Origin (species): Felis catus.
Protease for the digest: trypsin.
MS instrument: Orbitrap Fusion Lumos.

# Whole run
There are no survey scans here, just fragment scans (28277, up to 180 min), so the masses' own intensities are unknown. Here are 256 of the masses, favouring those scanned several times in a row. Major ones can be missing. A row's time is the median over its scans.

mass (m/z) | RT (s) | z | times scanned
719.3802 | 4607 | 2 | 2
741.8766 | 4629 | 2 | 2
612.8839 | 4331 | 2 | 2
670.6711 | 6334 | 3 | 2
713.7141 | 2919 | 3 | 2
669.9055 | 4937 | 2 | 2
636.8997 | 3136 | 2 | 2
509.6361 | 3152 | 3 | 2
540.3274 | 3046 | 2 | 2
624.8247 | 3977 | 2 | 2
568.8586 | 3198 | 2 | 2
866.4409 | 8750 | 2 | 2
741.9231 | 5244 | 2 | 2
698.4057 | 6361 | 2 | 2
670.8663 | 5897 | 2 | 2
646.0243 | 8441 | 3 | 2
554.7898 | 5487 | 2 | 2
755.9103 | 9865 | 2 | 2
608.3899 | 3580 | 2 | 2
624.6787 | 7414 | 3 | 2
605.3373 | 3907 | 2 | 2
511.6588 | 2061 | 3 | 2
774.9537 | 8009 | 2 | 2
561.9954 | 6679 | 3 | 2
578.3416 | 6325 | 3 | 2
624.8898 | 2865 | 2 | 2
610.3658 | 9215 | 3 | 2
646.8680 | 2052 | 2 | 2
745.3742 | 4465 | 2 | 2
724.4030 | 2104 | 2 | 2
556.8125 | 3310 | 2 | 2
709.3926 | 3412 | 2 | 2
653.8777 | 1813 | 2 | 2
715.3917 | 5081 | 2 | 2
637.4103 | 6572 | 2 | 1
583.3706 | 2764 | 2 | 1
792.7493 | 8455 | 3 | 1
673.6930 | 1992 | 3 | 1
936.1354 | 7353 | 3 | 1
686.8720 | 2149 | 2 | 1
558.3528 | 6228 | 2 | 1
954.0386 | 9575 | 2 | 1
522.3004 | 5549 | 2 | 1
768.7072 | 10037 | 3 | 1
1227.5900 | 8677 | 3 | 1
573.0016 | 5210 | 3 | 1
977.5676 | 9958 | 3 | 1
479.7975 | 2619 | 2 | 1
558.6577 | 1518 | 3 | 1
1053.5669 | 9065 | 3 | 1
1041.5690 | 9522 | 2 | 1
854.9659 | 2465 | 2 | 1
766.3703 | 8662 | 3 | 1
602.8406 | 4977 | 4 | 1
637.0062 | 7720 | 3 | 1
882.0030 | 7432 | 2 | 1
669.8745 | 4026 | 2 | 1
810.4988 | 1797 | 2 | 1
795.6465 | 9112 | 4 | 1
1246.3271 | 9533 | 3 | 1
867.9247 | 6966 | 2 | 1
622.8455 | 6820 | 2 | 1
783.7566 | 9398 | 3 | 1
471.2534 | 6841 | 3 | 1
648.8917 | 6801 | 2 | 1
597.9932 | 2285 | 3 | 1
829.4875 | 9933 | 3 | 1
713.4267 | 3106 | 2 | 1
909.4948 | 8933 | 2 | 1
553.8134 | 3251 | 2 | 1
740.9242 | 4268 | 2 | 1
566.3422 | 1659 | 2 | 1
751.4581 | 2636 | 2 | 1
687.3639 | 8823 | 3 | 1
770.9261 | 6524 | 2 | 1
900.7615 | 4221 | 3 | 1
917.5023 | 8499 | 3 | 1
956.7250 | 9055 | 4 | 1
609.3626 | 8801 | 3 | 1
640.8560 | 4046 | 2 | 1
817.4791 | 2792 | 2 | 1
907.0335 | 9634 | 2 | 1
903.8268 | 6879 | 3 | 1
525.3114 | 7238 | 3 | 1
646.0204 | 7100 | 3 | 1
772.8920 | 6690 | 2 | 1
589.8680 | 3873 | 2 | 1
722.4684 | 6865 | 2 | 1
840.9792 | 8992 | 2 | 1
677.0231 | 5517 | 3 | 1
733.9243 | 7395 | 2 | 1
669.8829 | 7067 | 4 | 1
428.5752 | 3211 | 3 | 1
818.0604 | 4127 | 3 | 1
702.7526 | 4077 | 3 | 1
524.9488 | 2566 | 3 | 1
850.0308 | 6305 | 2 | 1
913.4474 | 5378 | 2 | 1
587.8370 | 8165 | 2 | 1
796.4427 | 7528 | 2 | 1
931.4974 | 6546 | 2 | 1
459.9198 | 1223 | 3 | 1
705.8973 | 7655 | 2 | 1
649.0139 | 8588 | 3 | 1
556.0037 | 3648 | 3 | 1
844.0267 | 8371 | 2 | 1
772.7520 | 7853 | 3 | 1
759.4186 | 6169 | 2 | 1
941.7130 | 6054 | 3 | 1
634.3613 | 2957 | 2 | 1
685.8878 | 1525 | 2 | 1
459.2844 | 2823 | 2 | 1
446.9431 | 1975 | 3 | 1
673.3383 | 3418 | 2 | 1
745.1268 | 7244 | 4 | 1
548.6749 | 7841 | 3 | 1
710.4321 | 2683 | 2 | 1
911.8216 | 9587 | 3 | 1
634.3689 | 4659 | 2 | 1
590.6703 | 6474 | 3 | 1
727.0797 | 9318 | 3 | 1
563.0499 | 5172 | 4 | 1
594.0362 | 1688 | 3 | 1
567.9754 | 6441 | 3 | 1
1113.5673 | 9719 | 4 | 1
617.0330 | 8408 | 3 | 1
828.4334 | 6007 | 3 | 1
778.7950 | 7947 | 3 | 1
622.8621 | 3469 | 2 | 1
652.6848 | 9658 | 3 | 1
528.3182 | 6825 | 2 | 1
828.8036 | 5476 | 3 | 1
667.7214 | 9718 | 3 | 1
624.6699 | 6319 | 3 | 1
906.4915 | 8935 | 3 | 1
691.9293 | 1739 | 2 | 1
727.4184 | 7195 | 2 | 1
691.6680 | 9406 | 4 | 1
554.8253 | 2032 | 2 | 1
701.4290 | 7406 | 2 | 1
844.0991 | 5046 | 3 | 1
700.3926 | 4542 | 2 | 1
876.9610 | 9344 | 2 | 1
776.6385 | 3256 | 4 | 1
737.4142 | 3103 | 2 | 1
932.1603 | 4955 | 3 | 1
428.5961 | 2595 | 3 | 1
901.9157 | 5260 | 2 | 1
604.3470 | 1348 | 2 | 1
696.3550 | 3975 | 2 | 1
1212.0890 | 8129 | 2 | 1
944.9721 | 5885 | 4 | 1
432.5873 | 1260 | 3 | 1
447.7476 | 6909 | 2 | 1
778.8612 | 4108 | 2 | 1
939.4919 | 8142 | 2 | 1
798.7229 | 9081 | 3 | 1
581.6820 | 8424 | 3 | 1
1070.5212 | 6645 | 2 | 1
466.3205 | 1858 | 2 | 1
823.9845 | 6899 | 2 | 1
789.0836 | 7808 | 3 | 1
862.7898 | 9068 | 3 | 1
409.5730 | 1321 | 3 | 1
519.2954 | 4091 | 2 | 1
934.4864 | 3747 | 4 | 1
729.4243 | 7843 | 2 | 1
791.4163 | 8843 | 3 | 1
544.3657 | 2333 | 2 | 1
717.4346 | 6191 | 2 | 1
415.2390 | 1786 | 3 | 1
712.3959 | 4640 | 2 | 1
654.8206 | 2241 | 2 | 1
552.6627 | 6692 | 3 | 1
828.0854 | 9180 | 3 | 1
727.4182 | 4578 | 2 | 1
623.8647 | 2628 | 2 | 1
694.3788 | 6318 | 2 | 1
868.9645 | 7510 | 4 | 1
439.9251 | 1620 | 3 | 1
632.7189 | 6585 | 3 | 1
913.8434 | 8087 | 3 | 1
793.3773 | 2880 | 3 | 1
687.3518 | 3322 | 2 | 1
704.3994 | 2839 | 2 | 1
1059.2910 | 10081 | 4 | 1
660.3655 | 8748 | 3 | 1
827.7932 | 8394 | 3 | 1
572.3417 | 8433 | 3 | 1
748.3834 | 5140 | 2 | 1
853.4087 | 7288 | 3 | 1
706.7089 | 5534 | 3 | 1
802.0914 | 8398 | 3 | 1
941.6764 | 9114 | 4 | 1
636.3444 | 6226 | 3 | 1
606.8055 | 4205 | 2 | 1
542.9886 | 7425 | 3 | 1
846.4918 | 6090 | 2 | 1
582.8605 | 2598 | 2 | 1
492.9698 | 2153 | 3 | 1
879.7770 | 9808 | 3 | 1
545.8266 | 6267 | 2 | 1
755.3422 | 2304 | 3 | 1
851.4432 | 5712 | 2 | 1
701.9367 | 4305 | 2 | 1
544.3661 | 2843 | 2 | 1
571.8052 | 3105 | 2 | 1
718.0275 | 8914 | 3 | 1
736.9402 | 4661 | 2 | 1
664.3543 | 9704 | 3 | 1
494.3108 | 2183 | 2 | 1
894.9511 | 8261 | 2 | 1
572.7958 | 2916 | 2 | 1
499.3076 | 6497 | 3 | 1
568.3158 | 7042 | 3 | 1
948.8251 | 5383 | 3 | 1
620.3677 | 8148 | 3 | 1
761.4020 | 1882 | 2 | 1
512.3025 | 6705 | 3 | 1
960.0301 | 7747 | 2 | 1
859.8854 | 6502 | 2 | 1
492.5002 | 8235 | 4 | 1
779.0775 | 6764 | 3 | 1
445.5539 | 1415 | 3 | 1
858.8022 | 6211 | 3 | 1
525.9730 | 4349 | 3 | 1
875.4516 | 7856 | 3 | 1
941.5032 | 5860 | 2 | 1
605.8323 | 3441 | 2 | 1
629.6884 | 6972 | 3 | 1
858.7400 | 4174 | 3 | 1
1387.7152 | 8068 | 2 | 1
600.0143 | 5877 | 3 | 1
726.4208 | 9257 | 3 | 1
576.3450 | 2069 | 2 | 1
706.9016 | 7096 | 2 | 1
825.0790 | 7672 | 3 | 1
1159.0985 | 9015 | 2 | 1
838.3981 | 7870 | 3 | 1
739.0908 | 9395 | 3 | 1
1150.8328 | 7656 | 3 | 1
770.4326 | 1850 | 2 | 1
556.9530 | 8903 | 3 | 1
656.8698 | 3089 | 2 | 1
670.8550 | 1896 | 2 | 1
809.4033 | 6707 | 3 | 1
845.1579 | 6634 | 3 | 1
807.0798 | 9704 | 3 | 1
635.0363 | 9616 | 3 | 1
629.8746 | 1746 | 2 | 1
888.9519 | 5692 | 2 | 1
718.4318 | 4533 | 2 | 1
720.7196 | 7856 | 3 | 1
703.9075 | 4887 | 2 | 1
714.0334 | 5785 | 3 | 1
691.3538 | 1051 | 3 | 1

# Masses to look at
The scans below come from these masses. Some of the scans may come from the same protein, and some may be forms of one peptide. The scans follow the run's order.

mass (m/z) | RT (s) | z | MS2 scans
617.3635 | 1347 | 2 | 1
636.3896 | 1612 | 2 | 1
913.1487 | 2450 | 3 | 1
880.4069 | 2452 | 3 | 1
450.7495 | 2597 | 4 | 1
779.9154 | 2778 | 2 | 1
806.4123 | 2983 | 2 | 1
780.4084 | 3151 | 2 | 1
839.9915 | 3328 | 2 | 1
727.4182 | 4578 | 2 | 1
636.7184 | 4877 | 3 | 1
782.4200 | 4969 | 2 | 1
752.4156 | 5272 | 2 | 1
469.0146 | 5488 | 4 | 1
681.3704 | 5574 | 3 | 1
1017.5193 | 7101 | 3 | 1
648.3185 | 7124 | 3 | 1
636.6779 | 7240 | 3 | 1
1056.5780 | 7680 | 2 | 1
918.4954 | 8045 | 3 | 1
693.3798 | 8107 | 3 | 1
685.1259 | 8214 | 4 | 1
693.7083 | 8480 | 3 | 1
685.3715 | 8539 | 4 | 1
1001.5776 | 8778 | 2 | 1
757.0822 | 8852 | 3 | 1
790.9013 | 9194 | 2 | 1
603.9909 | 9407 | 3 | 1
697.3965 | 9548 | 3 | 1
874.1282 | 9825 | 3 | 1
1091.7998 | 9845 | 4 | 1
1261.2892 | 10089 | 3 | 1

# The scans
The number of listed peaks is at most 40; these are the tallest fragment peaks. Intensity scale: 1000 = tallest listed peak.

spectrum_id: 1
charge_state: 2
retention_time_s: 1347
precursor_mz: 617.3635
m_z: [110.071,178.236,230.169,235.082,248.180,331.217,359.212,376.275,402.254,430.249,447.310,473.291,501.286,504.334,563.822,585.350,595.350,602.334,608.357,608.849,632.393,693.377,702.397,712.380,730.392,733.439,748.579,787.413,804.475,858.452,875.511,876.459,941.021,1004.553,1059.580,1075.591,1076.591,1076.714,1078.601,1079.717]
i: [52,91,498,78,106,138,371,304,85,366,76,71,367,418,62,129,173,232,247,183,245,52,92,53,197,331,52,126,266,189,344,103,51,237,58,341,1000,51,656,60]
Fragment matches: 376.275 -> y1 +K[TMT6plex], 447.310 -> y2 +A, 504.334 -> y3 +G, 632.393 -> y4 +Q, 733.439 -> y5 +T, 804.475 -> y6 +A, 875.511 -> y7 +A, 359.212 -> b1 +[TMT6plex]-E, 430.249 -> b2 +A, 501.286 -> b3 +A, 602.334 -> b4 +T, 730.392 -> b5 +Q, 787.413 -> b6 +G, 858.452 -> b7 +A, 712.380 -> b5-H2O, 331.217 -> a1, 402.254 -> a2, 473.291 -> a3, 702.397 -> a5, 608.357 -> p-H2O²⁺, 608.849 -> p-NH3²⁺, 230.169 -> whole tag
Peptide matches: {"[TMT6plex]-EAATQGAK[TMT6plex]": "99%"}
Source protein: Omega-amidase NIT2 (NIT2, A0ABI7X8I0)

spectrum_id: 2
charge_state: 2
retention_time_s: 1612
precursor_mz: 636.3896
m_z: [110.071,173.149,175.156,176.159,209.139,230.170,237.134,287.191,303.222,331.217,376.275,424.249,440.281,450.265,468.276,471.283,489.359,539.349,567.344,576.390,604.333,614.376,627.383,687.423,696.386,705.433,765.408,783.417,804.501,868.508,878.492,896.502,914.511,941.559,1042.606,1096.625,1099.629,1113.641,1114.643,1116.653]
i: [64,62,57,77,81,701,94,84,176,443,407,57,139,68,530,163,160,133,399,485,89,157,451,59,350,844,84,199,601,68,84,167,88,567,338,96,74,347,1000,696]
Fragment matches: 376.275 -> y1 +K[TMT6plex], 489.359 -> y2 +L, 576.390 -> y3 +S, 705.433 -> y4 +E, 804.501 -> y5 +V, 941.559 -> y6 +H, 471.283 -> y6²⁺, 331.217 -> b1 +[TMT6plex]-T, 468.276 -> b2 +H, 567.344 -> b3 +V, 696.386 -> b4 +E, 783.417 -> b5 +S, 896.502 -> b6 +L, 687.423 -> y4-H2O, 450.265 -> b2-H2O, 765.408 -> b5-H2O, 878.492 -> b6-H2O, 303.222 -> a1, 440.281 -> a2, 539.349 -> a3, 868.508 -> a6, 627.383 -> p-H2O²⁺, 209.139 -> internal HV-CO, 237.134 -> internal HV, 110.071 -> imm(H), 230.170 -> whole tag
Peptide matches: {"[TMT6plex]-THVESLK[TMT6plex]": "99%"}
Source protein: Acyl-coenzyme A oxidase (ACOX3, A0ABI7Z2U2)

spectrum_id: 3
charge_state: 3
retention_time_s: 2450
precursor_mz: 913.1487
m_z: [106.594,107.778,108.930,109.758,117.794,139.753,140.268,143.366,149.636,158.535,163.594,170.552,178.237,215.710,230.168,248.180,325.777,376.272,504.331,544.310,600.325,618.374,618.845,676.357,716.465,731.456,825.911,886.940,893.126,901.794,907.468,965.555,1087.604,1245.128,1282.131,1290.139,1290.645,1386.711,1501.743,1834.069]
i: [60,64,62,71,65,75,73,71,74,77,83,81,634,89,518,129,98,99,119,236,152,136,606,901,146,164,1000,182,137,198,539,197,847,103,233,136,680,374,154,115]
Fragment matches: 376.272 -> y1 +K[TMT6plex], 504.331 -> y2 +Q, 618.374 -> y3 +N, 731.456 -> y4 +L, 965.555 -> y6 +SF, 618.845 -> y8²⁺ +RD, 676.357 -> y9²⁺ +D, 825.911 -> y12²⁺ +SPD, 716.465 -> b2 +[TMT6plex]-K[TMT6plex]E, 1087.604 -> b5 +QQD, 544.310 -> b5²⁺, 1386.711 -> b8 +SPD, 1501.743 -> b9 +D, 886.940 -> b11²⁺ +RD, 907.468 -> p-NH3³⁺, 230.168 -> whole tag
Peptide matches: {"[TMT6plex]-K[TMT6plex]EQQDSPDDRDSFLNQK[TMT6plex]": "99%"}
Source protein: Serpin domain-containing protein (SERPINF2, A0ABI8AJH7)

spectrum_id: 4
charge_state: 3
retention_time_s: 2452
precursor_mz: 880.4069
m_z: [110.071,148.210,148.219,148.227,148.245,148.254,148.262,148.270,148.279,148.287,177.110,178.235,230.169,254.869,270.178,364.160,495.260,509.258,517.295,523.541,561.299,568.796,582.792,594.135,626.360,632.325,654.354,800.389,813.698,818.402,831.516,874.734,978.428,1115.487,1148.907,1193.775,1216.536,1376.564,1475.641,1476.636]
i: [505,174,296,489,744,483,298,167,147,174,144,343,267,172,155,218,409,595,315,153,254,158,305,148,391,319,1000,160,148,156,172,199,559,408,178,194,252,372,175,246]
Fragment matches: 561.299 -> y5, 818.402 -> y7 +QE, 978.428 -> y8 +C[Carbamidomethyl], 1115.487 -> y9 +H, 1216.536 -> y10 +T, 1376.564 -> y11 +C[Carbamidomethyl], 1475.641 -> y12 +V, 517.295 -> b2 +[TMT6plex]-TW, 654.354 -> b3 +H, 509.258 -> b6²⁺ +PEH, 582.792 -> b7²⁺ +F, 632.325 -> b8²⁺ +V, 800.389 -> y7-H2O, 626.360 -> a3, 874.734 -> p-NH3³⁺, 364.160 -> internal HPE, 110.071 -> imm(H), 230.169 -> whole tag, 1476.636 -> y12 M+1
Peptide matches: {"[TMT6plex]-TWHPEHFVC[Carbamidomethyl]THC[Carbamidomethyl]QEEIGSR": "99%"}
Source protein: Paxillin (PXN, A0ABI7ZX44)

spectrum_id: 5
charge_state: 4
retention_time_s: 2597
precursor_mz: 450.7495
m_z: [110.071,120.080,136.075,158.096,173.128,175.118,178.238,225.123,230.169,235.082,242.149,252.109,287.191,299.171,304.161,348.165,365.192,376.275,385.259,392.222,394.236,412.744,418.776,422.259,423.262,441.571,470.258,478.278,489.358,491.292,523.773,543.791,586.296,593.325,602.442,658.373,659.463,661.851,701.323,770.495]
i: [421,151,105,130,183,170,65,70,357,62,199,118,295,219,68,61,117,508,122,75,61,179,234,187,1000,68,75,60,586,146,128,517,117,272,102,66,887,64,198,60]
Fragment matches: 175.118 -> y1 +R, 412.744 -> y4²⁺ +EYK[TMT6plex], 470.258 -> y5²⁺ +D, 543.791 -> y6²⁺ +F, 593.325 -> y7²⁺ +V, 661.851 -> y8²⁺ +H, 441.571 -> y8³⁺, 252.109 -> b2 +NH, 365.192 -> b3 +L, 478.278 -> b4 +L, 235.082 -> b2-NH3, 348.165 -> b3-NH3, 110.071 -> imm(H), 120.080 -> imm(F), 136.075 -> imm(Y), 230.169 -> whole tag
Peptide matches: {"NHLLHVFDEYK[TMT6plex]R": "99%"}
Source protein: Annexin (ANXA5, A0ABI7ZFW7)

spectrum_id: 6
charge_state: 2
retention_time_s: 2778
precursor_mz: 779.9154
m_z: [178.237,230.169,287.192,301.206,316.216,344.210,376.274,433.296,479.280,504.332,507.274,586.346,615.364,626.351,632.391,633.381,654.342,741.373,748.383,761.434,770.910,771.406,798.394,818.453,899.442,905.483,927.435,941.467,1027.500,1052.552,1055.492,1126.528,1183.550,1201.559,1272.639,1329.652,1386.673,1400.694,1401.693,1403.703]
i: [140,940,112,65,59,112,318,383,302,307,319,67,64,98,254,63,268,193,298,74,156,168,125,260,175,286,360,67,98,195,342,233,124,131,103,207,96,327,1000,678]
Fragment matches: 376.274 -> y1 +K[TMT6plex], 433.296 -> y2 +G, 504.332 -> y3 +A, 632.391 -> y4 +Q, 761.434 -> y5 +E, 818.453 -> y6 +G, 905.483 -> y7 +S, 1052.552 -> y8 +F, 1272.639 -> y10 +GY, 287.192 -> b1 +[TMT6plex]-G, 344.210 -> b2 +G, 507.274 -> b3 +Y, 654.342 -> b4 +F, 741.373 -> b5 +S, 798.394 -> b6 +G, 927.435 -> b7 +E, 1055.492 -> b8 +Q, 1126.528 -> b9 +A, 1183.550 -> b10 +G, 615.364 -> y4-NH3, 316.216 -> a2, 479.280 -> a3, 626.351 -> a4, 899.442 -> a7, 1027.500 -> a8, 770.910 -> p-H2O²⁺, 771.406 -> p-NH3²⁺, 230.169 -> whole tag
Peptide matches: {"[TMT6plex]-GGYFSGEQAGK[TMT6plex]": "99%"}
Source protein: Acyl-coenzyme A oxidase (ACOX3, A0ABI7Z2U2)

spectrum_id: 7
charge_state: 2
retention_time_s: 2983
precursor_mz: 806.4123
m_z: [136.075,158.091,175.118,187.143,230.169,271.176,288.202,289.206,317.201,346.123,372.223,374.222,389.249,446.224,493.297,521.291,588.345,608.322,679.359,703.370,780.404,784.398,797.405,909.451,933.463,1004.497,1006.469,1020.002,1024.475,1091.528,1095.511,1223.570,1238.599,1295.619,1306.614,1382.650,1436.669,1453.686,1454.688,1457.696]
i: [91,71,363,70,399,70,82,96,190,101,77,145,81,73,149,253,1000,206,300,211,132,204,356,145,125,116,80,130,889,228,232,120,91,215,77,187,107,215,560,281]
Fragment matches: 175.118 -> y1 +R, 288.202 -> y2 +L, 389.249 -> y3 +T, 588.345 -> y5 +AQ, 703.370 -> y6 +D, 933.463 -> y8 +TE, 1004.497 -> y9 +A, 1091.528 -> y10 +S, 1238.599 -> y11 +F, 1295.619 -> y12 +G, 317.201 -> b1 +[TMT6plex]-S, 374.222 -> b2 +G, 521.291 -> b3 +F, 608.322 -> b4 +S, 679.359 -> b5 +A, 780.404 -> b6 +T, 909.451 -> b7 +E, 1024.475 -> b8 +D, 1095.511 -> b9 +A, 1223.570 -> b10 +Q, 158.091 -> y1-NH3, 271.176 -> y2-NH3, 372.223 -> y3-NH3, 1006.469 -> b8-H2O, 1306.614 -> b11-H2O, 289.206 -> a1, 493.297 -> a3, 797.405 -> p-H2O²⁺, 346.123 -> internal TED, 230.169 -> whole tag
Peptide matches: {"[TMT6plex]-SGFSATEDAQTLR": "99%"}
Source protein: Annexin (ANXA5, A0ABI7ZFW7)

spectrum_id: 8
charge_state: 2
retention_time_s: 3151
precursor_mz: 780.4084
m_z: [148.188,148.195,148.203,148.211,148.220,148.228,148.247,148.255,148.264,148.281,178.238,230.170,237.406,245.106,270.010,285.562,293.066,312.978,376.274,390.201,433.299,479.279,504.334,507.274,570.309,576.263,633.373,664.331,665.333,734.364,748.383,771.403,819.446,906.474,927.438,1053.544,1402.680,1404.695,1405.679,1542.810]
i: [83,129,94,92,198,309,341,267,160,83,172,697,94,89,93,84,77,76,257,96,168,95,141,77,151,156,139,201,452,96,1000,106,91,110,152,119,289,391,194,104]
Relative to scan 6, the neutral mass is about 0.99 Da heavier. Shared peaks include scan 6's b3, b7, y1, y2 and y3. Shifted by that mass: scan 6's y4 to 633.373, y6 to 819.446, y7 to 906.474, y8 to 1053.544.
Fragment matches: 376.274 -> y1 +K[TMT6plex], 433.299 -> y2 +G, 504.334 -> y3 +A, 633.373 -> y4 +Q[Deamidated], 819.446 -> y6 +GE, 906.474 -> y7 +S, 1053.544 -> y8 +F, 507.274 -> b3 +[TMT6plex]-GGY, 927.438 -> b7, 479.279 -> a3, 771.403 -> p-H2O²⁺, 230.170 -> whole tag
Peptide matches: {"[TMT6plex]-GGYFSGEQ[Deamidated]AGK[TMT6plex]": "99%"}
Source protein: Acyl-coenzyme A oxidase (ACOX3, A0ABI7Z2U2)

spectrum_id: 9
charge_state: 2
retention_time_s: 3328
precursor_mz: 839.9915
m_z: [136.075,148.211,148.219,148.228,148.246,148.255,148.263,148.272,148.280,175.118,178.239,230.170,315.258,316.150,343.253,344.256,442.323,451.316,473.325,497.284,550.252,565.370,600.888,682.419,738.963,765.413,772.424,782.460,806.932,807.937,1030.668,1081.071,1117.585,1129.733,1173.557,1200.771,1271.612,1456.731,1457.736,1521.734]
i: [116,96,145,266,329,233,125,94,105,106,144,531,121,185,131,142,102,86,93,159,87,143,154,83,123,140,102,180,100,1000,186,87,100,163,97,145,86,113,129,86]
Fragment matches: 473.325 -> y2 +K[TMT6plex]P, 1030.668 -> y5 +EAK[TMT6plex], 1129.733 -> y6 +V, 565.370 -> y6²⁺, 1200.771 -> y7 +A, 600.888 -> y7²⁺, 682.419 -> y8²⁺ +Y, 738.963 -> y9²⁺ +L, 316.150 -> b3 +SDL, 550.252 -> b5 +YA, 782.460 -> b10²⁺, 136.075 -> imm(Y), 230.170 -> whole tag
Peptide matches: {"SDLYAVEAK[TMT6plex]K[TMT6plex]P": "99%"}
Source protein: Omega-amidase NIT2 (NIT2, A0ABI7X8I0)

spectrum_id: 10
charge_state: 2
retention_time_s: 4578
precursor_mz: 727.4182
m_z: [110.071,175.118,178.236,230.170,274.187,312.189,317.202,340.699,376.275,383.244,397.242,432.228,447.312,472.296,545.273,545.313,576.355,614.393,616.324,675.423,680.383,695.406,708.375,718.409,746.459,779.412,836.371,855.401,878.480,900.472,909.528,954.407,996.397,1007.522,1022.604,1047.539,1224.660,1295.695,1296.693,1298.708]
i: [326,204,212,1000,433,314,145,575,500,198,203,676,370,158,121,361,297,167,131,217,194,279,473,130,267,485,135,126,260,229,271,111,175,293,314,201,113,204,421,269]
Fragment matches: 376.275 -> y1 +K[TMT6plex], 447.312 -> y2 +A, 576.355 -> y3 +E, 675.423 -> y4 +V, 746.459 -> y5 +A, 909.528 -> y6 +Y, 1022.604 -> y7 +L, 317.202 -> b1 +[TMT6plex]-S, 432.228 -> b2 +D, 545.313 -> b3 +L, 708.375 -> b4 +Y, 779.412 -> b5 +A, 878.480 -> b6 +V, 1007.522 -> b7 +E, 680.383 -> a4, 718.409 -> p-H2O²⁺, 230.170 -> whole tag
Peptide matches: {"[TMT6plex]-SDLYAVEAK[TMT6plex]": "99%"}
Source protein: Omega-amidase NIT2 (NIT2, A0ABI7X8I0)

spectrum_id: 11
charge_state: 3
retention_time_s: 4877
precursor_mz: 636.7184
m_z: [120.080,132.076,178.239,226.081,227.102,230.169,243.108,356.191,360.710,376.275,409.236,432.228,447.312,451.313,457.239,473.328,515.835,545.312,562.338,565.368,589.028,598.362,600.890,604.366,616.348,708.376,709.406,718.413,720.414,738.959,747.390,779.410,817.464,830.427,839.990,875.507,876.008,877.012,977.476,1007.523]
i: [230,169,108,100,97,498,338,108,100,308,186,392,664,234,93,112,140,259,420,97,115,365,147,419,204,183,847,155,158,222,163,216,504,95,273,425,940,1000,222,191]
Relative to scan 9, the neutral mass is about 229.16 Da heavier. Recurring here: scan 9's y2, y6²⁺, y7²⁺ and y9²⁺. Moved by the same mass: that scan's b3 to 545.312, b5 to 779.410.
Fragment matches: 473.328 -> y2 +K[TMT6plex]P, 451.313 -> y4²⁺ +AK[TMT6plex], 515.835 -> y5²⁺ +E, 565.368 -> y6²⁺ +V, 600.890 -> y7²⁺ +A, 738.959 -> y9²⁺ +LY, 432.228 -> b2 +[TMT6plex]-SD, 545.312 -> b3 +L, 708.376 -> b4 +Y, 779.410 -> b5 +A, 1007.523 -> b7 +VE, 718.413 -> b9²⁺ +AK[TMT6plex], 709.406 -> b9-H2O²⁺, 230.169 -> whole tag
Peptide matches: {"[TMT6plex]-SDLYAVEAK[TMT6plex]K[TMT6plex]P": "99%"}
Source protein: Omega-amidase NIT2 (NIT2, A0ABI7X8I0)

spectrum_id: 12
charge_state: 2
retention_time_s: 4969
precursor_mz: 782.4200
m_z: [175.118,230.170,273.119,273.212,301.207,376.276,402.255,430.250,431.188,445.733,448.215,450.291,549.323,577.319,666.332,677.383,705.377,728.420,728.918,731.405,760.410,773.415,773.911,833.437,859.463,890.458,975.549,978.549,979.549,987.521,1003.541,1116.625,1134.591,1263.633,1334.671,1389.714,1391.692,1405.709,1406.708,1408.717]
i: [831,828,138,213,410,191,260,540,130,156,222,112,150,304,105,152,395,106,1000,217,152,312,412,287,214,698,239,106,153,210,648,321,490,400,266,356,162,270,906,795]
Fragment matches: 175.118 -> y1 +R, 448.215 -> y4 +GTD, 731.405 -> y7 +GLI, 859.463 -> y8 +Q, 987.521 -> y9 +Q, 1134.591 -> y10 +F, 1263.633 -> y11 +E, 301.207 -> b1 +[TMT6plex]-A, 430.250 -> b2 +E, 577.319 -> b3 +F, 705.377 -> b4 +Q, 833.437 -> b5 +Q, 890.458 -> b6 +G, 1003.541 -> b7 +L, 1116.625 -> b8 +I, 1389.714 -> b11 +GTD, 273.119 -> y2-NH3, 431.188 -> y4-NH3, 273.212 -> a1, 402.255 -> a2, 549.323 -> a3, 677.383 -> a4, 975.549 -> a7, 773.415 -> p-H2O²⁺, 773.911 -> p-NH3²⁺, 230.170 -> whole tag
Peptide matches: {"[TMT6plex]-AEFQQGLIGTDR": "99%"}
Source protein: Acyl-coenzyme A oxidase (ACOX3, A0ABI7Z2U2)

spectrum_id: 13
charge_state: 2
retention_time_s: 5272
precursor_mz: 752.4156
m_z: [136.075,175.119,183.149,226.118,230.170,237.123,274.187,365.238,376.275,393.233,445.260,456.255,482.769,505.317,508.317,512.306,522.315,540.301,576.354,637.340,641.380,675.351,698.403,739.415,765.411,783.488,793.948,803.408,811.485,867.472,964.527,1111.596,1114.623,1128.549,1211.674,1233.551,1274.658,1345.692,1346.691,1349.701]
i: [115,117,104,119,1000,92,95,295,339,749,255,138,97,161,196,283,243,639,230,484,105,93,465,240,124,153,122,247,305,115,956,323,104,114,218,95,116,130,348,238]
Fragment matches: 376.275 -> y1 +K[TMT6plex], 505.317 -> y2 +E, 576.354 -> y3 +A, 739.415 -> y4 +Y, 867.472 -> y5 +Q, 964.527 -> y6 +P, 482.769 -> y6²⁺, 1111.596 -> y7 +F, 393.233 -> b1 +[TMT6plex]-Y, 540.301 -> b2 +F, 765.411 -> b4 +PQ, 1128.549 -> b7 +YAE, 365.238 -> a1, 512.306 -> a2, 226.118 -> internal PQ, 136.075 -> imm(Y), 230.170 -> whole tag
Peptide matches: {"[TMT6plex]-YFPQYAEK[TMT6plex]": "99%"}
Source protein: Omega-amidase NIT2 (NIT2, A0ABI7X8I0)

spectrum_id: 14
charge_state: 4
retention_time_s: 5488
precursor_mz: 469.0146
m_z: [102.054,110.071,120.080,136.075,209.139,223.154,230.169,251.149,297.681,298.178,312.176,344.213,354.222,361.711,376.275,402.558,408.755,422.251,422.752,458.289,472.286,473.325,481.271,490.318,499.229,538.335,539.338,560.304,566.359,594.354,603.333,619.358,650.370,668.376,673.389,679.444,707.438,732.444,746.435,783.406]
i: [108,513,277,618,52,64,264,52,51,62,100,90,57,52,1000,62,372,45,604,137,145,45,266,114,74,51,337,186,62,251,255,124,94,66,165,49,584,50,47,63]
Fragment matches: 376.275 -> y1 +K[TMT6plex], 539.338 -> y2 +Y, 668.376 -> y3 +E, 783.406 -> y4 +D, 344.213 -> b1 +[TMT6plex]-N, 481.271 -> b2 +H, 594.354 -> b3 +L, 297.681 -> b3²⁺, 707.438 -> b4 +L, 354.222 -> b4²⁺, 422.752 -> b5²⁺ +H, 472.286 -> b6²⁺ +V, 603.333 -> b8²⁺ +FD, 402.558 -> b8³⁺, 650.370 -> y3-H2O, 566.359 -> a3, 679.444 -> a4, 223.154 -> internal HL-CO, 251.149 -> internal HL, 499.229 -> internal HVFD, 102.054 -> imm(E), 110.071 -> imm(H), 120.080 -> imm(F), 136.075 -> imm(Y), 230.169 -> whole tag
Peptide matches: {"[TMT6plex]-NHLLHVFDEYK[TMT6plex]": "99%"}
Source protein: Annexin (ANXA5, A0ABI7ZFW7)

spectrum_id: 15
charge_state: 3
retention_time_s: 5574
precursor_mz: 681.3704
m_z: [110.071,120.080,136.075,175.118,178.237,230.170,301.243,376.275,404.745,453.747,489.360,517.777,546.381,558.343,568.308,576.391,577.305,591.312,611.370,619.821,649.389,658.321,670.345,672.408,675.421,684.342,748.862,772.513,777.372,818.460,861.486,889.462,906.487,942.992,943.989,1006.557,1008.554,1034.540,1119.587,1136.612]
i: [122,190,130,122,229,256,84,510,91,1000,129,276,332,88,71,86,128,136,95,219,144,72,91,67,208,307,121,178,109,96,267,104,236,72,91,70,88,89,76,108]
Fragment matches: 376.275 -> y1 +K[TMT6plex], 489.360 -> y2 +L, 546.381 -> y3 +G, 675.421 -> y4 +E, 861.486 -> y6 +GE, 1008.554 -> y7 +F, 1136.612 -> y8 +Q, 906.487 -> b5, 453.747 -> b5²⁺, 1034.540 -> b6 +Q, 517.777 -> b6²⁺, 591.312 -> b7²⁺ +F, 619.821 -> b8²⁺ +G, 684.342 -> b9²⁺ +E, 748.862 -> b10²⁺ +E, 777.372 -> b11²⁺ +G, 1119.587 -> y8-NH3, 611.370 -> b3-NH3, 889.462 -> b5-NH3, 1006.557 -> a6, 120.080 -> imm(F), 136.075 -> imm(Y), 230.170 -> whole tag
Peptide matches: {"[TMT6plex]-REIYDQFGEEGLK[TMT6plex]": "99%"}
Source protein: J domain-containing protein (DNAJB4, A0ABI7XK80)

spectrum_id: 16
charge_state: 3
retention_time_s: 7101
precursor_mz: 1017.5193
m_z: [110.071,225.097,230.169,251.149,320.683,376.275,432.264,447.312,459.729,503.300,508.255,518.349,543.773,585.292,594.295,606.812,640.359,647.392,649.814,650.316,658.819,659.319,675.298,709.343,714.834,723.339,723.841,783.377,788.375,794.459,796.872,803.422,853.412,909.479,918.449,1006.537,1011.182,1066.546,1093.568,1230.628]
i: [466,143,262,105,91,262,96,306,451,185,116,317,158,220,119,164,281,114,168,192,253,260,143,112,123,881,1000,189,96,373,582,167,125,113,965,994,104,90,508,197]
Fragment matches: 376.275 -> y1 +K[TMT6plex], 447.312 -> y2 +A, 518.349 -> y3 +A, 647.392 -> y4 +E, 794.459 -> y5 +F, 909.479 -> y6 +D, 1006.537 -> y7 +P, 1093.568 -> y8 +S, 1230.628 -> y9 +H, 432.264 -> b2 +[TMT6plex]-TT, 503.300 -> b3 +A, 640.359 -> b4 +H, 320.683 -> b4²⁺, 803.422 -> b5 +Y, 918.449 -> b6 +D, 459.729 -> b6²⁺, 508.255 -> b7²⁺ +P, 543.773 -> b8²⁺ +A, 594.295 -> b9²⁺ +T, 658.819 -> b10²⁺ +E, 723.339 -> b11²⁺ +E, 796.872 -> b12²⁺ +F, 853.412 -> b13²⁺ +I, 606.812 -> y9-H2O²⁺, 585.292 -> b9-H2O²⁺, 649.814 -> b10-H2O²⁺, 225.097 -> internal HS, 251.149 -> internal LH, 675.298 -> internal PATEEF, 110.071 -> imm(H), 230.169 -> whole tag, 650.316 -> b10-H2O²⁺ M+1, 659.319 -> b10²⁺ M+1, 723.841 -> b11²⁺ M+1
Peptide matches: {"[TMT6plex]-TTAHYDPATEEFILHSPDFEAAK[TMT6plex] via the M+2 peak": "99%"}
Source protein: Acyl-coenzyme A oxidase (ACOX3, A0ABI7Z2U2)

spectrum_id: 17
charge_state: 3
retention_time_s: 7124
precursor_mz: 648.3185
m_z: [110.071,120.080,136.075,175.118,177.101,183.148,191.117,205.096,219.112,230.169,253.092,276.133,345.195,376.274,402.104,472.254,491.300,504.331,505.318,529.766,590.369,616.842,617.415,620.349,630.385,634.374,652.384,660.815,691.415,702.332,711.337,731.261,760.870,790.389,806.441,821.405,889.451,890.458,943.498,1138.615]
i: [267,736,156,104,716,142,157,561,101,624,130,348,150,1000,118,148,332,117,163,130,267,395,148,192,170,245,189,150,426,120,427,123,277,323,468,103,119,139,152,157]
Fragment matches: no ion series assigned
Peptide matches: no reliable match

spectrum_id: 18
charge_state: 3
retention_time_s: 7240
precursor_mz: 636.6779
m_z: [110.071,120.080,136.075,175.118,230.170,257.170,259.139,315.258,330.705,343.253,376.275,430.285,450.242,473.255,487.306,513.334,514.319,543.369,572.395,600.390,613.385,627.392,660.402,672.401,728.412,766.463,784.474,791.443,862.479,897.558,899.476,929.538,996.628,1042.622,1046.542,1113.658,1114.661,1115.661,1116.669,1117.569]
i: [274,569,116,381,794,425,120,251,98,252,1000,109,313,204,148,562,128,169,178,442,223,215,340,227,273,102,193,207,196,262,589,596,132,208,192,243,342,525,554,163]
Fragment matches: 376.275 -> y1 +K[TMT6plex], 513.334 -> y2 +H, 257.170 -> y2²⁺, 660.402 -> y3 +F, 330.705 -> y3²⁺, 791.443 -> y4 +M, 862.479 -> y5 +A, 343.253 -> b1 +[TMT6plex]-L, 514.319 -> b3 +NG, 613.385 -> b4 +V, 728.412 -> b5 +D, 899.476 -> b7 +NG, 1046.542 -> b8 +F, 315.258 -> a1, 110.071 -> imm(H), 120.080 -> imm(F), 230.170 -> whole tag
Peptide matches: {"[TMT6plex]-LNGVDNGFAMFHK[TMT6plex]": "99%"}
Source protein: Acyl-coenzyme A oxidase (ACOX3, A0ABI7Z2U2)

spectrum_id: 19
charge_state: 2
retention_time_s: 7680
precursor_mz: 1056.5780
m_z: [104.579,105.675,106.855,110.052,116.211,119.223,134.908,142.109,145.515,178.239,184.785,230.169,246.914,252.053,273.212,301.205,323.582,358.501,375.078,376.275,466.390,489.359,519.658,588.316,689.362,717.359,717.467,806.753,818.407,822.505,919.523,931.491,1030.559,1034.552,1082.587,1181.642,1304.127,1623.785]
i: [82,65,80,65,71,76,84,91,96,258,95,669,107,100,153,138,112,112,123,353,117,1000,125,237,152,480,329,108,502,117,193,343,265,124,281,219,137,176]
Fragment matches: 376.275 -> y1 +K[TMT6plex], 489.359 -> y2 +L, 717.467 -> y4 +ID, 919.523 -> y6 +SD, 1082.587 -> y7 +Y, 1181.642 -> y8 +V, 301.205 -> b1 +[TMT6plex]-A, 588.316 -> b4 +GTE, 717.359 -> b5 +E, 818.407 -> b6 +T, 931.491 -> b7 +I, 1030.559 -> b8 +V, 1623.785 -> b13, 273.212 -> a1, 689.362 -> a5, 230.169 -> whole tag
Peptide matches: {"[TMT6plex]-AGTEETIVYSDIDLK[TMT6plex]": "99%"}
Source protein: Omega-amidase NIT2 (NIT2, A0ABI7X8I0)

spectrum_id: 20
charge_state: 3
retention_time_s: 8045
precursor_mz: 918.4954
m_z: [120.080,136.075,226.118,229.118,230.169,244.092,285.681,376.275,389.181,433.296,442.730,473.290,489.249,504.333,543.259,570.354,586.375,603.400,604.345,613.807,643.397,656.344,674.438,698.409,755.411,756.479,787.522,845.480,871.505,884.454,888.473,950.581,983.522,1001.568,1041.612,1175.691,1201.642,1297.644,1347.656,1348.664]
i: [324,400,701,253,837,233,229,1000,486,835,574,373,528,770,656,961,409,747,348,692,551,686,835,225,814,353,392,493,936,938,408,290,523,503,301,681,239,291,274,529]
Fragment matches: 376.275 -> y1 +K[TMT6plex], 433.296 -> y2 +G, 570.354 -> y3 +H, 285.681 -> y3²⁺, 698.409 -> y4 +Q, 845.480 -> y5 +F, 1001.568 -> y7 +GV, 473.290 -> b3 +[TMT6plex]-TAA, 586.375 -> b4 +I, 643.397 -> b5 +G, 756.479 -> b6 +I, 871.505 -> b7 +D, 1041.612 -> b9 +LG, 120.080 -> imm(F), 136.075 -> imm(Y), 230.169 -> whole tag
Peptide matches: {"[TMT6plex]-TAAIGIDLGTTYSC[Carbamidomethyl]VGVFQHGK[TMT6plex]": "99%"}
Source protein: Heat shock protein family A (Hsp70) member 1B (LOC105260573, A0ABI7Y0D6)

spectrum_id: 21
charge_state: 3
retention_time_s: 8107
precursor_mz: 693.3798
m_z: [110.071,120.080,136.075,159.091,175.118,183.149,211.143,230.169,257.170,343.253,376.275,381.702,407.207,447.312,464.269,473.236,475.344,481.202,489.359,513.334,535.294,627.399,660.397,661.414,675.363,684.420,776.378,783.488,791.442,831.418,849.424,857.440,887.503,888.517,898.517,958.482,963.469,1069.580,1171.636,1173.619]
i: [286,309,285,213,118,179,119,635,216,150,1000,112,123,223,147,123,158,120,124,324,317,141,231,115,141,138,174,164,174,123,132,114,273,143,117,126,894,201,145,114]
Relative to scan 18, this peptide measures about 170.11 Da heavier. The peaks in common include scan 18's b1, y1, y2, y2²⁺, y3 and y4. Shifted by that mass: that scan's b3 to 684.420 (b5 here), b4 to 783.488 (b6 here), b5 to 898.517 (b7 here), b7 to 1069.580 (b9 here).
Fragment matches: 376.275 -> y1 +K[TMT6plex], 513.334 -> y2 +H, 257.170 -> y2²⁺, 660.397 -> y3 +F, 791.442 -> y4 +M, 343.253 -> b1 +[TMT6plex]-L, 627.399 -> b4 +GLN, 684.420 -> b5 +G, 783.488 -> b6 +V, 898.517 -> b7 +D, 1069.580 -> b9 +NG, 831.418 -> y13-NH3²⁺, 110.071 -> imm(H), 120.080 -> imm(F), 230.169 -> whole tag
Peptide matches: {"[TMT6plex]-LGLNGVDNGFAMFHK[TMT6plex]": "99%"}
Source protein: Acyl-coenzyme A oxidase (ACOX3, A0ABI7Z2U2)

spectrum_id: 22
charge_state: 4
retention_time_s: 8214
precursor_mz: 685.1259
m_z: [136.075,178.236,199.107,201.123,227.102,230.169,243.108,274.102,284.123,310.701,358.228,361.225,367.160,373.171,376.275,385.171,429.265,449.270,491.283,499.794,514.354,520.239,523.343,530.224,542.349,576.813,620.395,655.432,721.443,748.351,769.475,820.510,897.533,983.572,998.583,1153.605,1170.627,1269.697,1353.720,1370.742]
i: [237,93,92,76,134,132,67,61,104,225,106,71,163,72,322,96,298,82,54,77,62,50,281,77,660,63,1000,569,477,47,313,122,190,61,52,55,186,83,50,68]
Fragment matches: 376.275 -> y1 +K[TMT6plex], 523.343 -> y2 +F, 620.395 -> y3 +P, 310.701 -> y3²⁺, 721.443 -> y4 +T, 361.225 -> y4²⁺, 820.510 -> y5 +V, 983.572 -> y6 +Y, 358.228 -> b1 +[TMT6plex]-Q, 429.265 -> b2 +A, 542.349 -> b3 +L, 655.432 -> b4 +L, 769.475 -> b5 +N, 897.533 -> b6 +Q, 998.583 -> b7 +T, 1170.627 -> b9 +GD, 1269.697 -> b10 +V, 1370.742 -> b11 +T, 1153.605 -> b9-NH3, 1353.720 -> b11-NH3, 514.354 -> a3, 199.107 -> internal TP, 201.123 -> internal VT, 227.102 -> internal PE, 243.108 -> internal NQ, 274.102 -> internal TGD, 284.123 -> internal PEG, 373.171 -> internal TGDV, 385.171 -> internal TPEG, 136.075 -> imm(Y), 230.169 -> whole tag
Peptide matches: {"[TMT6plex]-QALLNQTGDVTPEGTYVTPFK[TMT6plex]": "99%"}
Source protein: Acyl-coenzyme A oxidase (ACOX3, A0ABI7Z2U2)

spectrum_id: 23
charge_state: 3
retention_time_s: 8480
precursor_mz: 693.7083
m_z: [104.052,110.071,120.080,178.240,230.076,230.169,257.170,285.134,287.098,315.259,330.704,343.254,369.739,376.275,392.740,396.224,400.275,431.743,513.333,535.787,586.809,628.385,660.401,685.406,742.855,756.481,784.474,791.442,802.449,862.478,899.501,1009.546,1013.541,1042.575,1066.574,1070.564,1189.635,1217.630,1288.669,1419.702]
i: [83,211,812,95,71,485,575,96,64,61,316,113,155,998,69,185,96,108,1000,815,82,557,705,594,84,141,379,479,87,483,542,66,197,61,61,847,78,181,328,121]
Compared with scan 21, this peptide measures about 0.99 Da heavier. Recurring here: scan 21's b1, y1, y2, y2²⁺, y3 and y4. Moved by the same mass: scan 21's b4 to 628.385, b5 to 685.406, b6 to 784.474, b7 to 899.501, b9 to 1070.564.
Fragment matches: 376.275 -> y1 +K[TMT6plex], 513.333 -> y2 +H, 257.170 -> y2²⁺, 660.401 -> y3 +F, 330.704 -> y3²⁺, 791.442 -> y4 +M, 396.224 -> y4²⁺, 862.478 -> y5 +A, 431.743 -> y5²⁺, 1009.546 -> y6 +F, 1066.574 -> y7 +G, 343.254 -> b1 +[TMT6plex]-L, 400.275 -> b2 +G, 628.385 -> b4 +LN[Deamidated], 685.406 -> b5 +G, 784.474 -> b6 +V, 899.501 -> b7 +D, 1013.541 -> b8 +N, 1070.564 -> b9 +G, 1217.630 -> b10 +F, 1288.669 -> b11 +A, 1419.702 -> b12 +M, 315.259 -> a1, 756.481 -> a6, 1042.575 -> a9, 1189.635 -> a10, 230.076 -> internal DN, 285.134 -> internal FH, 287.098 -> internal DNG, 104.052 -> imm(M), 110.071 -> imm(H), 120.080 -> imm(F), 230.169 -> whole tag
Peptide matches: {"[TMT6plex]-LGLN[Deamidated]GVDNGFAMFHK[TMT6plex]": "98%"}
Source protein: Acyl-coenzyme A oxidase (ACOX3, A0ABI7Z2U2)

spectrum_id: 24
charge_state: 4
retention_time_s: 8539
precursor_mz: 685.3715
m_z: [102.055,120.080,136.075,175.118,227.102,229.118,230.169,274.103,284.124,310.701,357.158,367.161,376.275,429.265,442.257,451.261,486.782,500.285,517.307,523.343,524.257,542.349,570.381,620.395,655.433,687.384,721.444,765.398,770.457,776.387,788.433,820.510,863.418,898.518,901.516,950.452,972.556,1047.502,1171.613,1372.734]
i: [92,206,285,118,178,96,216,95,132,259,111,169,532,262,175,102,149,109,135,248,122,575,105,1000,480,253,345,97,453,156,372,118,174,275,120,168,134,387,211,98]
Relative to scan 22, this peptide measures about 0.98 Da heavier. Shared peaks include scan 22's b3, b4, y1, y2, y3, y3²⁺, y4 and y5. Moved by the same mass: scan 22's b5 to 770.457, b6 to 898.518, b9 to 1171.613.
Fragment matches: 376.275 -> y1 +K[TMT6plex], 523.343 -> y2 +F, 620.395 -> y3 +P, 310.701 -> y3²⁺, 721.444 -> y4 +T, 820.510 -> y5 +V, 429.265 -> b2 +[TMT6plex]-QA, 542.349 -> b3 +L, 655.433 -> b4 +L, 770.457 -> b5 +N[Deamidated], 898.518 -> b6 +Q, 1171.613 -> b9 +TGD, 227.102 -> internal PE, 229.118 -> internal LN[Deamidated], 274.103 -> internal TGD, 284.124 -> internal PEG, 102.055 -> imm(E), 120.080 -> imm(F), 136.075 -> imm(Y), 230.169 -> whole tag
Peptide matches: {"[TMT6plex]-QALLN[Deamidated]QTGDVTPEGTYVTPFK[TMT6plex]": "98%"}
Source protein: Acyl-coenzyme A oxidase (ACOX3, A0ABI7Z2U2)

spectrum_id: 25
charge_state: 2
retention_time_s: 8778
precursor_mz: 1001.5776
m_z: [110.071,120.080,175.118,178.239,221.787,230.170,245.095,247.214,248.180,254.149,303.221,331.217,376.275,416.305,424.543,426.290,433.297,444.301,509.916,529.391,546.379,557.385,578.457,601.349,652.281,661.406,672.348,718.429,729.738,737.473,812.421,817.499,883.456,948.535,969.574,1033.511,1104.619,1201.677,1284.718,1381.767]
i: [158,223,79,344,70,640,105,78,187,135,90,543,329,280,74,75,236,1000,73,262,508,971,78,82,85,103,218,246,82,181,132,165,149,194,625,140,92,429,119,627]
Fragment matches: 376.275 -> y1 +K[TMT6plex], 433.297 -> y2 +G, 546.379 -> y3 +I, 661.406 -> y4 +D, 718.429 -> y5 +G, 817.499 -> y6 +V, 948.535 -> y7 +M, 1104.619 -> y9 +GV, 1201.677 -> y10 +P, 601.349 -> y10²⁺, 331.217 -> b1 +[TMT6plex]-T, 444.301 -> b2 +L, 557.385 -> b3 +L, 1284.718 -> b10, 1381.767 -> y12-CH4SO, 426.290 -> b2-H2O, 737.473 -> b5-CH4SO, 303.221 -> a1, 416.305 -> a2, 529.391 -> a3, 969.574 -> p-CH4SO²⁺, 245.095 -> internal PM[Oxidation], 254.149 -> internal PGV, 230.170 -> whole tag
Peptide matches: {"[TMT6plex]-TLLPM[Oxidation]PGVMVGDIGK[TMT6plex]": "99%"}
Source protein: Acyl-coenzyme A oxidase (ACOX3, A0ABI7Z2U2)

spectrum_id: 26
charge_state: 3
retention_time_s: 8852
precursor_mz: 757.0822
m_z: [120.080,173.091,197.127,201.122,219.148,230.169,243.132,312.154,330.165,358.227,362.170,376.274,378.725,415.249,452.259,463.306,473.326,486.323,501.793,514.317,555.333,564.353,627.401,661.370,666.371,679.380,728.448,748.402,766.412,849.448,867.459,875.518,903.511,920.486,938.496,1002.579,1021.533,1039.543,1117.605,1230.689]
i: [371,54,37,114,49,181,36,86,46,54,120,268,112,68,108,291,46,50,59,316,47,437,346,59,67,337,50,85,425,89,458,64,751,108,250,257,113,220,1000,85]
Fragment matches: 376.274 -> y1 +K[TMT6plex], 463.306 -> y2 +S, 564.353 -> y3 +T, 679.380 -> y4 +D, 766.412 -> y5 +S, 867.459 -> y6 +T, 938.496 -> y7 +A, 1039.543 -> y8 +T, 358.227 -> b1 +[TMT6plex]-Q, 415.249 -> b2 +G, 514.317 -> b3 +V, 627.401 -> b4 +L, 903.511 -> b6 +EF, 1002.579 -> b7 +V, 1117.605 -> b8 +D, 1230.689 -> b9 +I, 661.370 -> y4-H2O, 748.402 -> y5-H2O, 849.448 -> y6-H2O, 920.486 -> y7-H2O, 1021.533 -> y8-H2O, 486.323 -> a3, 875.518 -> a6, 173.091 -> internal TA, 243.132 -> internal LE, 312.154 -> internal DIT-H2O, 330.165 -> internal DIT, 362.170 -> internal FVD, 120.080 -> imm(F), 230.169 -> whole tag
Peptide matches: {"[TMT6plex]-QGVLEFVDITATSDTSK[TMT6plex]": "99%"}
Source protein: Glutaredoxin-1 (GLRX, A0ABI7WSP4)

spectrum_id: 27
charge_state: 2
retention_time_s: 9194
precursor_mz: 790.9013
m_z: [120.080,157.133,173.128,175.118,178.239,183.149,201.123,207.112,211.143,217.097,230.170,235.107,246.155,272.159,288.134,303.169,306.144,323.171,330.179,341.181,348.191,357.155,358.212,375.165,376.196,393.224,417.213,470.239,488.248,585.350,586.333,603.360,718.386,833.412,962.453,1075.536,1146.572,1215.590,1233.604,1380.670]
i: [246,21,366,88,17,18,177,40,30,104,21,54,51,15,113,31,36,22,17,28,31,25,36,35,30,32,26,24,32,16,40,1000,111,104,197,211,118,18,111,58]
Fragment matches: 175.118 -> y1 +R, 246.155 -> y2 +A, 393.224 -> y3 +F, 603.360 -> y5 +PL, 718.386 -> y6 +D, 833.412 -> y7 +D, 417.213 -> y7²⁺, 962.453 -> y8 +E, 1075.536 -> y9 +L, 1146.572 -> y10 +A, 1233.604 -> y11 +S, 1380.670 -> y12 +F, 201.123 -> b2 +SI, 348.191 -> b3 +F, 376.196 -> y3-NH3, 586.333 -> y5-NH3, 1215.590 -> y11-H2O, 330.179 -> b3-H2O, 488.248 -> b5-H2O, 173.128 -> a2, 183.149 -> internal PL-CO, 207.112 -> internal FS-CO, 211.143 -> internal PL, 217.097 -> internal FS-H2O, 235.107 -> internal FS, 272.159 -> internal SAL, 288.134 -> internal FSA-H2O, 306.144 -> internal FSA, 358.212 -> internal PLF, 120.080 -> imm(F)
Peptide matches: {"SIFSALEDDPLFAR": "99%"}
Source protein: Acyl-coenzyme A oxidase (ACOX3, A0ABI7Z2U2)

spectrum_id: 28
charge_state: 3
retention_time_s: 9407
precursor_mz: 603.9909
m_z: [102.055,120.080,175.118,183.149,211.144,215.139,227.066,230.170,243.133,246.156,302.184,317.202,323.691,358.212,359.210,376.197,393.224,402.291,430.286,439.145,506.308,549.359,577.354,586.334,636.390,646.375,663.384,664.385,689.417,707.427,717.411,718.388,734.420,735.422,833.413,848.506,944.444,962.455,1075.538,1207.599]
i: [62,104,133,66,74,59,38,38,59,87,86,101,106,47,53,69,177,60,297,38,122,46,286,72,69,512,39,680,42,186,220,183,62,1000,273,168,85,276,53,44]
Compared with scan 27, this peptide measures about 229.16 Da heavier. The peaks in common include that scan's y1, y2, y3, y6, y7, y8 and y9. Shifted by that mass: that scan's b2 to 430.286, b3 to 577.354.
Fragment matches: 175.118 -> y1 +R, 246.156 -> y2 +A, 393.224 -> y3 +F, 506.308 -> y4 +L, 302.184 -> y5²⁺ +P, 718.388 -> y6 +D, 833.413 -> y7 +D, 962.455 -> y8 +E, 1075.538 -> y9 +L, 317.202 -> b1 +[TMT6plex]-S, 430.286 -> b2 +I, 577.354 -> b3 +F, 664.385 -> b4 +S, 735.422 -> b5 +A, 848.506 -> b6 +L, 1207.599 -> b9 +EDD, 376.197 -> y3-NH3, 586.334 -> y5-NH3, 944.444 -> y8-H2O, 646.375 -> b4-H2O, 717.411 -> b5-H2O, 402.291 -> a2, 549.359 -> a3, 636.390 -> a4, 707.427 -> a5, 183.149 -> internal PL-CO, 211.144 -> internal PL, 215.139 -> internal LE-CO, 243.133 -> internal LE, 358.212 -> internal PLF, 102.055 -> imm(E), 120.080 -> imm(F), 230.170 -> whole tag
Peptide matches: {"[TMT6plex]-SIFSALEDDPLFAR": "99%"}
Source protein: Acyl-coenzyme A oxidase (ACOX3, A0ABI7Z2U2)

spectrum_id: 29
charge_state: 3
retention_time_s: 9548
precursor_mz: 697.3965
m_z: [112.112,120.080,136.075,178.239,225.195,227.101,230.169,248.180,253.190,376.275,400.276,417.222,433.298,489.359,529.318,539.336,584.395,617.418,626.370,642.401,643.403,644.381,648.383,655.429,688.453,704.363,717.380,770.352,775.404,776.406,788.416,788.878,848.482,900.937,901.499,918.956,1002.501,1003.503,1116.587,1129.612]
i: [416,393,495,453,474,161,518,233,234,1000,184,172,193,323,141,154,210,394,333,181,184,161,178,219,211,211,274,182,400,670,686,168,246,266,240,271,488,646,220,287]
Fragment matches: 376.275 -> y1 +K[TMT6plex], 489.359 -> y2 +L, 617.418 -> y3 +Q, 688.453 -> y4 +A, 848.482 -> y5 +C[Carbamidomethyl], 717.380 -> b4, 788.416 -> b5 +A, 901.499 -> b6 +I, 1129.612 -> b8 +LD, 230.169 -> whole tag
Peptide matches: {"[TMT6plex]-MIENAILDLC[Carbamidomethyl]AQLK[TMT6plex]": "99%"}
Source protein: Acyl-coenzyme A oxidase (ACOX3, A0ABI7Z2U2)

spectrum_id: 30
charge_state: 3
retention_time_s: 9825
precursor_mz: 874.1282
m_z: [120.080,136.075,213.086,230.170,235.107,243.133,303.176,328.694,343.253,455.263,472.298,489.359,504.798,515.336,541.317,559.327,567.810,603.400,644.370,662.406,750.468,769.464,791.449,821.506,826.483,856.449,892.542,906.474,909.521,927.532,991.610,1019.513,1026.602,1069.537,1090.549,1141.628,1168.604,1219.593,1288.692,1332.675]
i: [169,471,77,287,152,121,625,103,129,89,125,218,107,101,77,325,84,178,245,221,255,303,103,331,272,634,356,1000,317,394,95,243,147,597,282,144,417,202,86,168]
Fragment matches: 303.176 -> y2 +QR, 644.370 -> y5 +ILD, 856.449 -> y7 +PD, 1019.513 -> y8 +Y, 1090.549 -> y9 +A, 1219.593 -> y10 +E, 1332.675 -> y11 +L, 343.253 -> b1 +[TMT6plex]-L, 472.298 -> b2 +E, 559.327 -> b3 +S, 769.464 -> b5 +PL, 826.483 -> b6 +G, 927.532 -> b7 +T, 1026.602 -> b8 +V, 1141.628 -> b9 +D, 1288.692 -> b10 +F, 541.317 -> b3-H2O, 909.521 -> b7-H2O, 213.086 -> internal PD, 235.107 -> internal AY, 243.133 -> internal LE, 120.080 -> imm(F), 136.075 -> imm(Y), 230.170 -> whole tag
Peptide matches: {"[TMT6plex]-LESPLGTVDFLEAYPDILDQR": "99%"}
Source protein: Acyl-coenzyme A oxidase (ACOX3, A0ABI7Z2U2)

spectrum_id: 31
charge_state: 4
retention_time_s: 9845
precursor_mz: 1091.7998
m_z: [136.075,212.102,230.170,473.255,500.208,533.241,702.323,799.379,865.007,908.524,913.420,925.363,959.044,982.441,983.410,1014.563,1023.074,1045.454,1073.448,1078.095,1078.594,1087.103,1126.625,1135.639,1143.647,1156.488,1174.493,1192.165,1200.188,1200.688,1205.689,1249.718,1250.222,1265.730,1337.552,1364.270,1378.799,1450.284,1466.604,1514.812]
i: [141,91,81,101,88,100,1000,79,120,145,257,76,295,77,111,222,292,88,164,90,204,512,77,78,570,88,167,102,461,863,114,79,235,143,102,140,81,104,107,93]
Fragment matches: 865.007 -> y16²⁺, 908.524 -> y17²⁺ +S, 959.044 -> y18²⁺ +T, 1023.074 -> y19²⁺ +Q, 1087.103 -> y20²⁺ +Q, 1143.647 -> y21²⁺ +L, 1200.188 -> y22²⁺ +L, 1249.718 -> y23²⁺ +V, 473.255 -> b2 +[TMT6plex]-NE, 702.323 -> b4 +ND, 799.379 -> b5 +P, 913.420 -> b6 +N, 1073.448 -> b7 +C[Carbamidomethyl], 1174.493 -> b8 +T, 1337.552 -> b9 +Y, 1466.604 -> b10 +E, 1265.730 -> y12-NH3, 1378.799 -> y13-NH3, 1014.563 -> y19-NH3²⁺, 1078.095 -> y20-H2O²⁺, 1078.594 -> y20-NH3²⁺, 1156.488 -> b8-H2O, 1045.454 -> a7, 212.102 -> internal PN, 136.075 -> imm(Y), 230.170 -> whole tag, 1200.688 -> y22²⁺ M+1
Peptide matches: {"[TMT6plex]-NENDPNC[Carbamidomethyl]TYEGDNNVLLQQTSGYLLGLLELRLQGGAR": "90%"}
Source protein: Acyl-coenzyme A oxidase (ACOX3, A0ABI7Z2U2)

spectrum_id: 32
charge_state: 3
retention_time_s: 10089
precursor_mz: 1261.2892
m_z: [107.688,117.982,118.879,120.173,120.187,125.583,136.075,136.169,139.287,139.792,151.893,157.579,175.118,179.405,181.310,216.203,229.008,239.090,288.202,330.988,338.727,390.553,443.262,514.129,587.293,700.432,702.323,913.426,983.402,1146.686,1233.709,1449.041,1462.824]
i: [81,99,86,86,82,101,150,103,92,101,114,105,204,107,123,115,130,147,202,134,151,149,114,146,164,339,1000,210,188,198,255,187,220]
Fragment matches: 175.118 -> y1 +R, 288.202 -> y2 +L, 700.432 -> y6, 1146.686 -> y10, 1233.709 -> y11 +S, 1462.824 -> y13 +QT, 587.293 -> b3 +[TMT6plex]-NEN, 702.323 -> b4 +D, 913.426 -> b6 +PN, 136.075 -> imm(Y)
Peptide matches: {"[TMT6plex]-NENDPNC[Carbamidomethyl]TYEGDNNVLLQQTSGYLLGLLELR": "90%"}
Source protein: Acyl-coenzyme A oxidase (ACOX3, A0ABI7Z2U2)

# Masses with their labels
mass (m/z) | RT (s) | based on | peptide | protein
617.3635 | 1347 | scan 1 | [TMT6plex]-EAATQGAK[TMT6plex] | NIT2
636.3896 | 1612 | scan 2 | [TMT6plex]-THVESLK[TMT6plex] | ACOX3
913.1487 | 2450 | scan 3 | [TMT6plex]-K[TMT6plex]EQQDSPDDRDSFLNQK[TMT6plex] | SERPINF2
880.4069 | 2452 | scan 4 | [TMT6plex]-TWHPEHFVC[Carbamidomethyl]THC[Carbamidomethyl]QEEIGSR | PXN
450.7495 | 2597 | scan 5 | NHLLHVFDEYK[TMT6plex]R | ANXA5
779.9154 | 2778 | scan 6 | [TMT6plex]-GGYFSGEQAGK[TMT6plex] | ACOX3
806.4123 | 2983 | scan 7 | [TMT6plex]-SGFSATEDAQTLR | ANXA5
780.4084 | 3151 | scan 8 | [TMT6plex]-GGYFSGEQ[Deamidated]AGK[TMT6plex] | ACOX3
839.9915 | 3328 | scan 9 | SDLYAVEAK[TMT6plex]K[TMT6plex]P | NIT2
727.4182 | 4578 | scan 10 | [TMT6plex]-SDLYAVEAK[TMT6plex] | NIT2
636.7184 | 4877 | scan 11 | [TMT6plex]-SDLYAVEAK[TMT6plex]K[TMT6plex]P | NIT2
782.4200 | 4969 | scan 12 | [TMT6plex]-AEFQQGLIGTDR | ACOX3
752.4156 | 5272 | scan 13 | [TMT6plex]-YFPQYAEK[TMT6plex] | NIT2
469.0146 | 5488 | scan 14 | [TMT6plex]-NHLLHVFDEYK[TMT6plex] | ANXA5
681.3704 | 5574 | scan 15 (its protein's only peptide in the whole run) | [TMT6plex]-REIYDQFGEEGLK[TMT6plex] | DNAJB4 (rests on one peptide)
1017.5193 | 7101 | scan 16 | [TMT6plex]-TTAHYDPATEEFILHSPDFEAAK[TMT6plex] via the M+2 peak | ACOX3
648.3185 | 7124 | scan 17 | unassigned | -
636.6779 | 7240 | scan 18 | [TMT6plex]-LNGVDNGFAMFHK[TMT6plex] | ACOX3
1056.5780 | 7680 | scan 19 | [TMT6plex]-AGTEETIVYSDIDLK[TMT6plex] | NIT2
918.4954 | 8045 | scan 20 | [TMT6plex]-TAAIGIDLGTTYSC[Carbamidomethyl]VGVFQHGK[TMT6plex] | Heat shock protein family A (Hsp70) member 1B (A0ABI7Y0D6)
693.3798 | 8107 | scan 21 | [TMT6plex]-LGLNGVDNGFAMFHK[TMT6plex] | ACOX3
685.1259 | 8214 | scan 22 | [TMT6plex]-QALLNQTGDVTPEGTYVTPFK[TMT6plex] | ACOX3
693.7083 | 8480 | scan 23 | [TMT6plex]-LGLN[Deamidated]GVDNGFAMFHK[TMT6plex] | ACOX3
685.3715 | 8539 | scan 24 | [TMT6plex]-QALLN[Deamidated]QTGDVTPEGTYVTPFK[TMT6plex] | ACOX3
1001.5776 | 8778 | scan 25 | [TMT6plex]-TLLPM[Oxidation]PGVMVGDIGK[TMT6plex] | ACOX3
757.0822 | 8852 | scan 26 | [TMT6plex]-QGVLEFVDITATSDTSK[TMT6plex] | GLRX
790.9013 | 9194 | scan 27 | SIFSALEDDPLFAR | ACOX3
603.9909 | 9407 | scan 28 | [TMT6plex]-SIFSALEDDPLFAR | ACOX3
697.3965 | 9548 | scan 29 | [TMT6plex]-MIENAILDLC[Carbamidomethyl]AQLK[TMT6plex] | ACOX3
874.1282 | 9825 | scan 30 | [TMT6plex]-LESPLGTVDFLEAYPDILDQR | ACOX3
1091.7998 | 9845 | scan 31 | [TMT6plex]-NENDPNC[Carbamidomethyl]TYEGDNNVLLQQTSGYLLGLLELRLQGGAR | ACOX3
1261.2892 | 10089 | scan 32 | [TMT6plex]-NENDPNC[Carbamidomethyl]TYEGDNNVLLQQTSGYLLGLLELR | ACOX3

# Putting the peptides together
- Scans 1, 9, 10, 11, 13 and 19: 5 peptides of Omega-amidase NIT2 (NIT2, A0ABI7X8I0). These scans cover residues 28-35, 51-58, 233-247 and 264-274 of its 274 residues.
- Scans 2, 6, 8, 12, 16, 18, 21, 22, 23, 24, 25, 27, 28, 29, 30, 31 and 32: 13 peptides of Acyl-coenzyme A oxidase (ACOX3, A0ABI7Z2U2). These scans cover residues 50-63, 172-194, 235-249, 251-265, 271-291, 378-389, 442-499, 610-634 and 691-697 of its 700 residues.
- Scans 5, 7 and 14: 3 peptides of Annexin (ANXA5, A0ABI7ZFW7). These scans cover residues 33-45 and 224-235 of its 340 residues.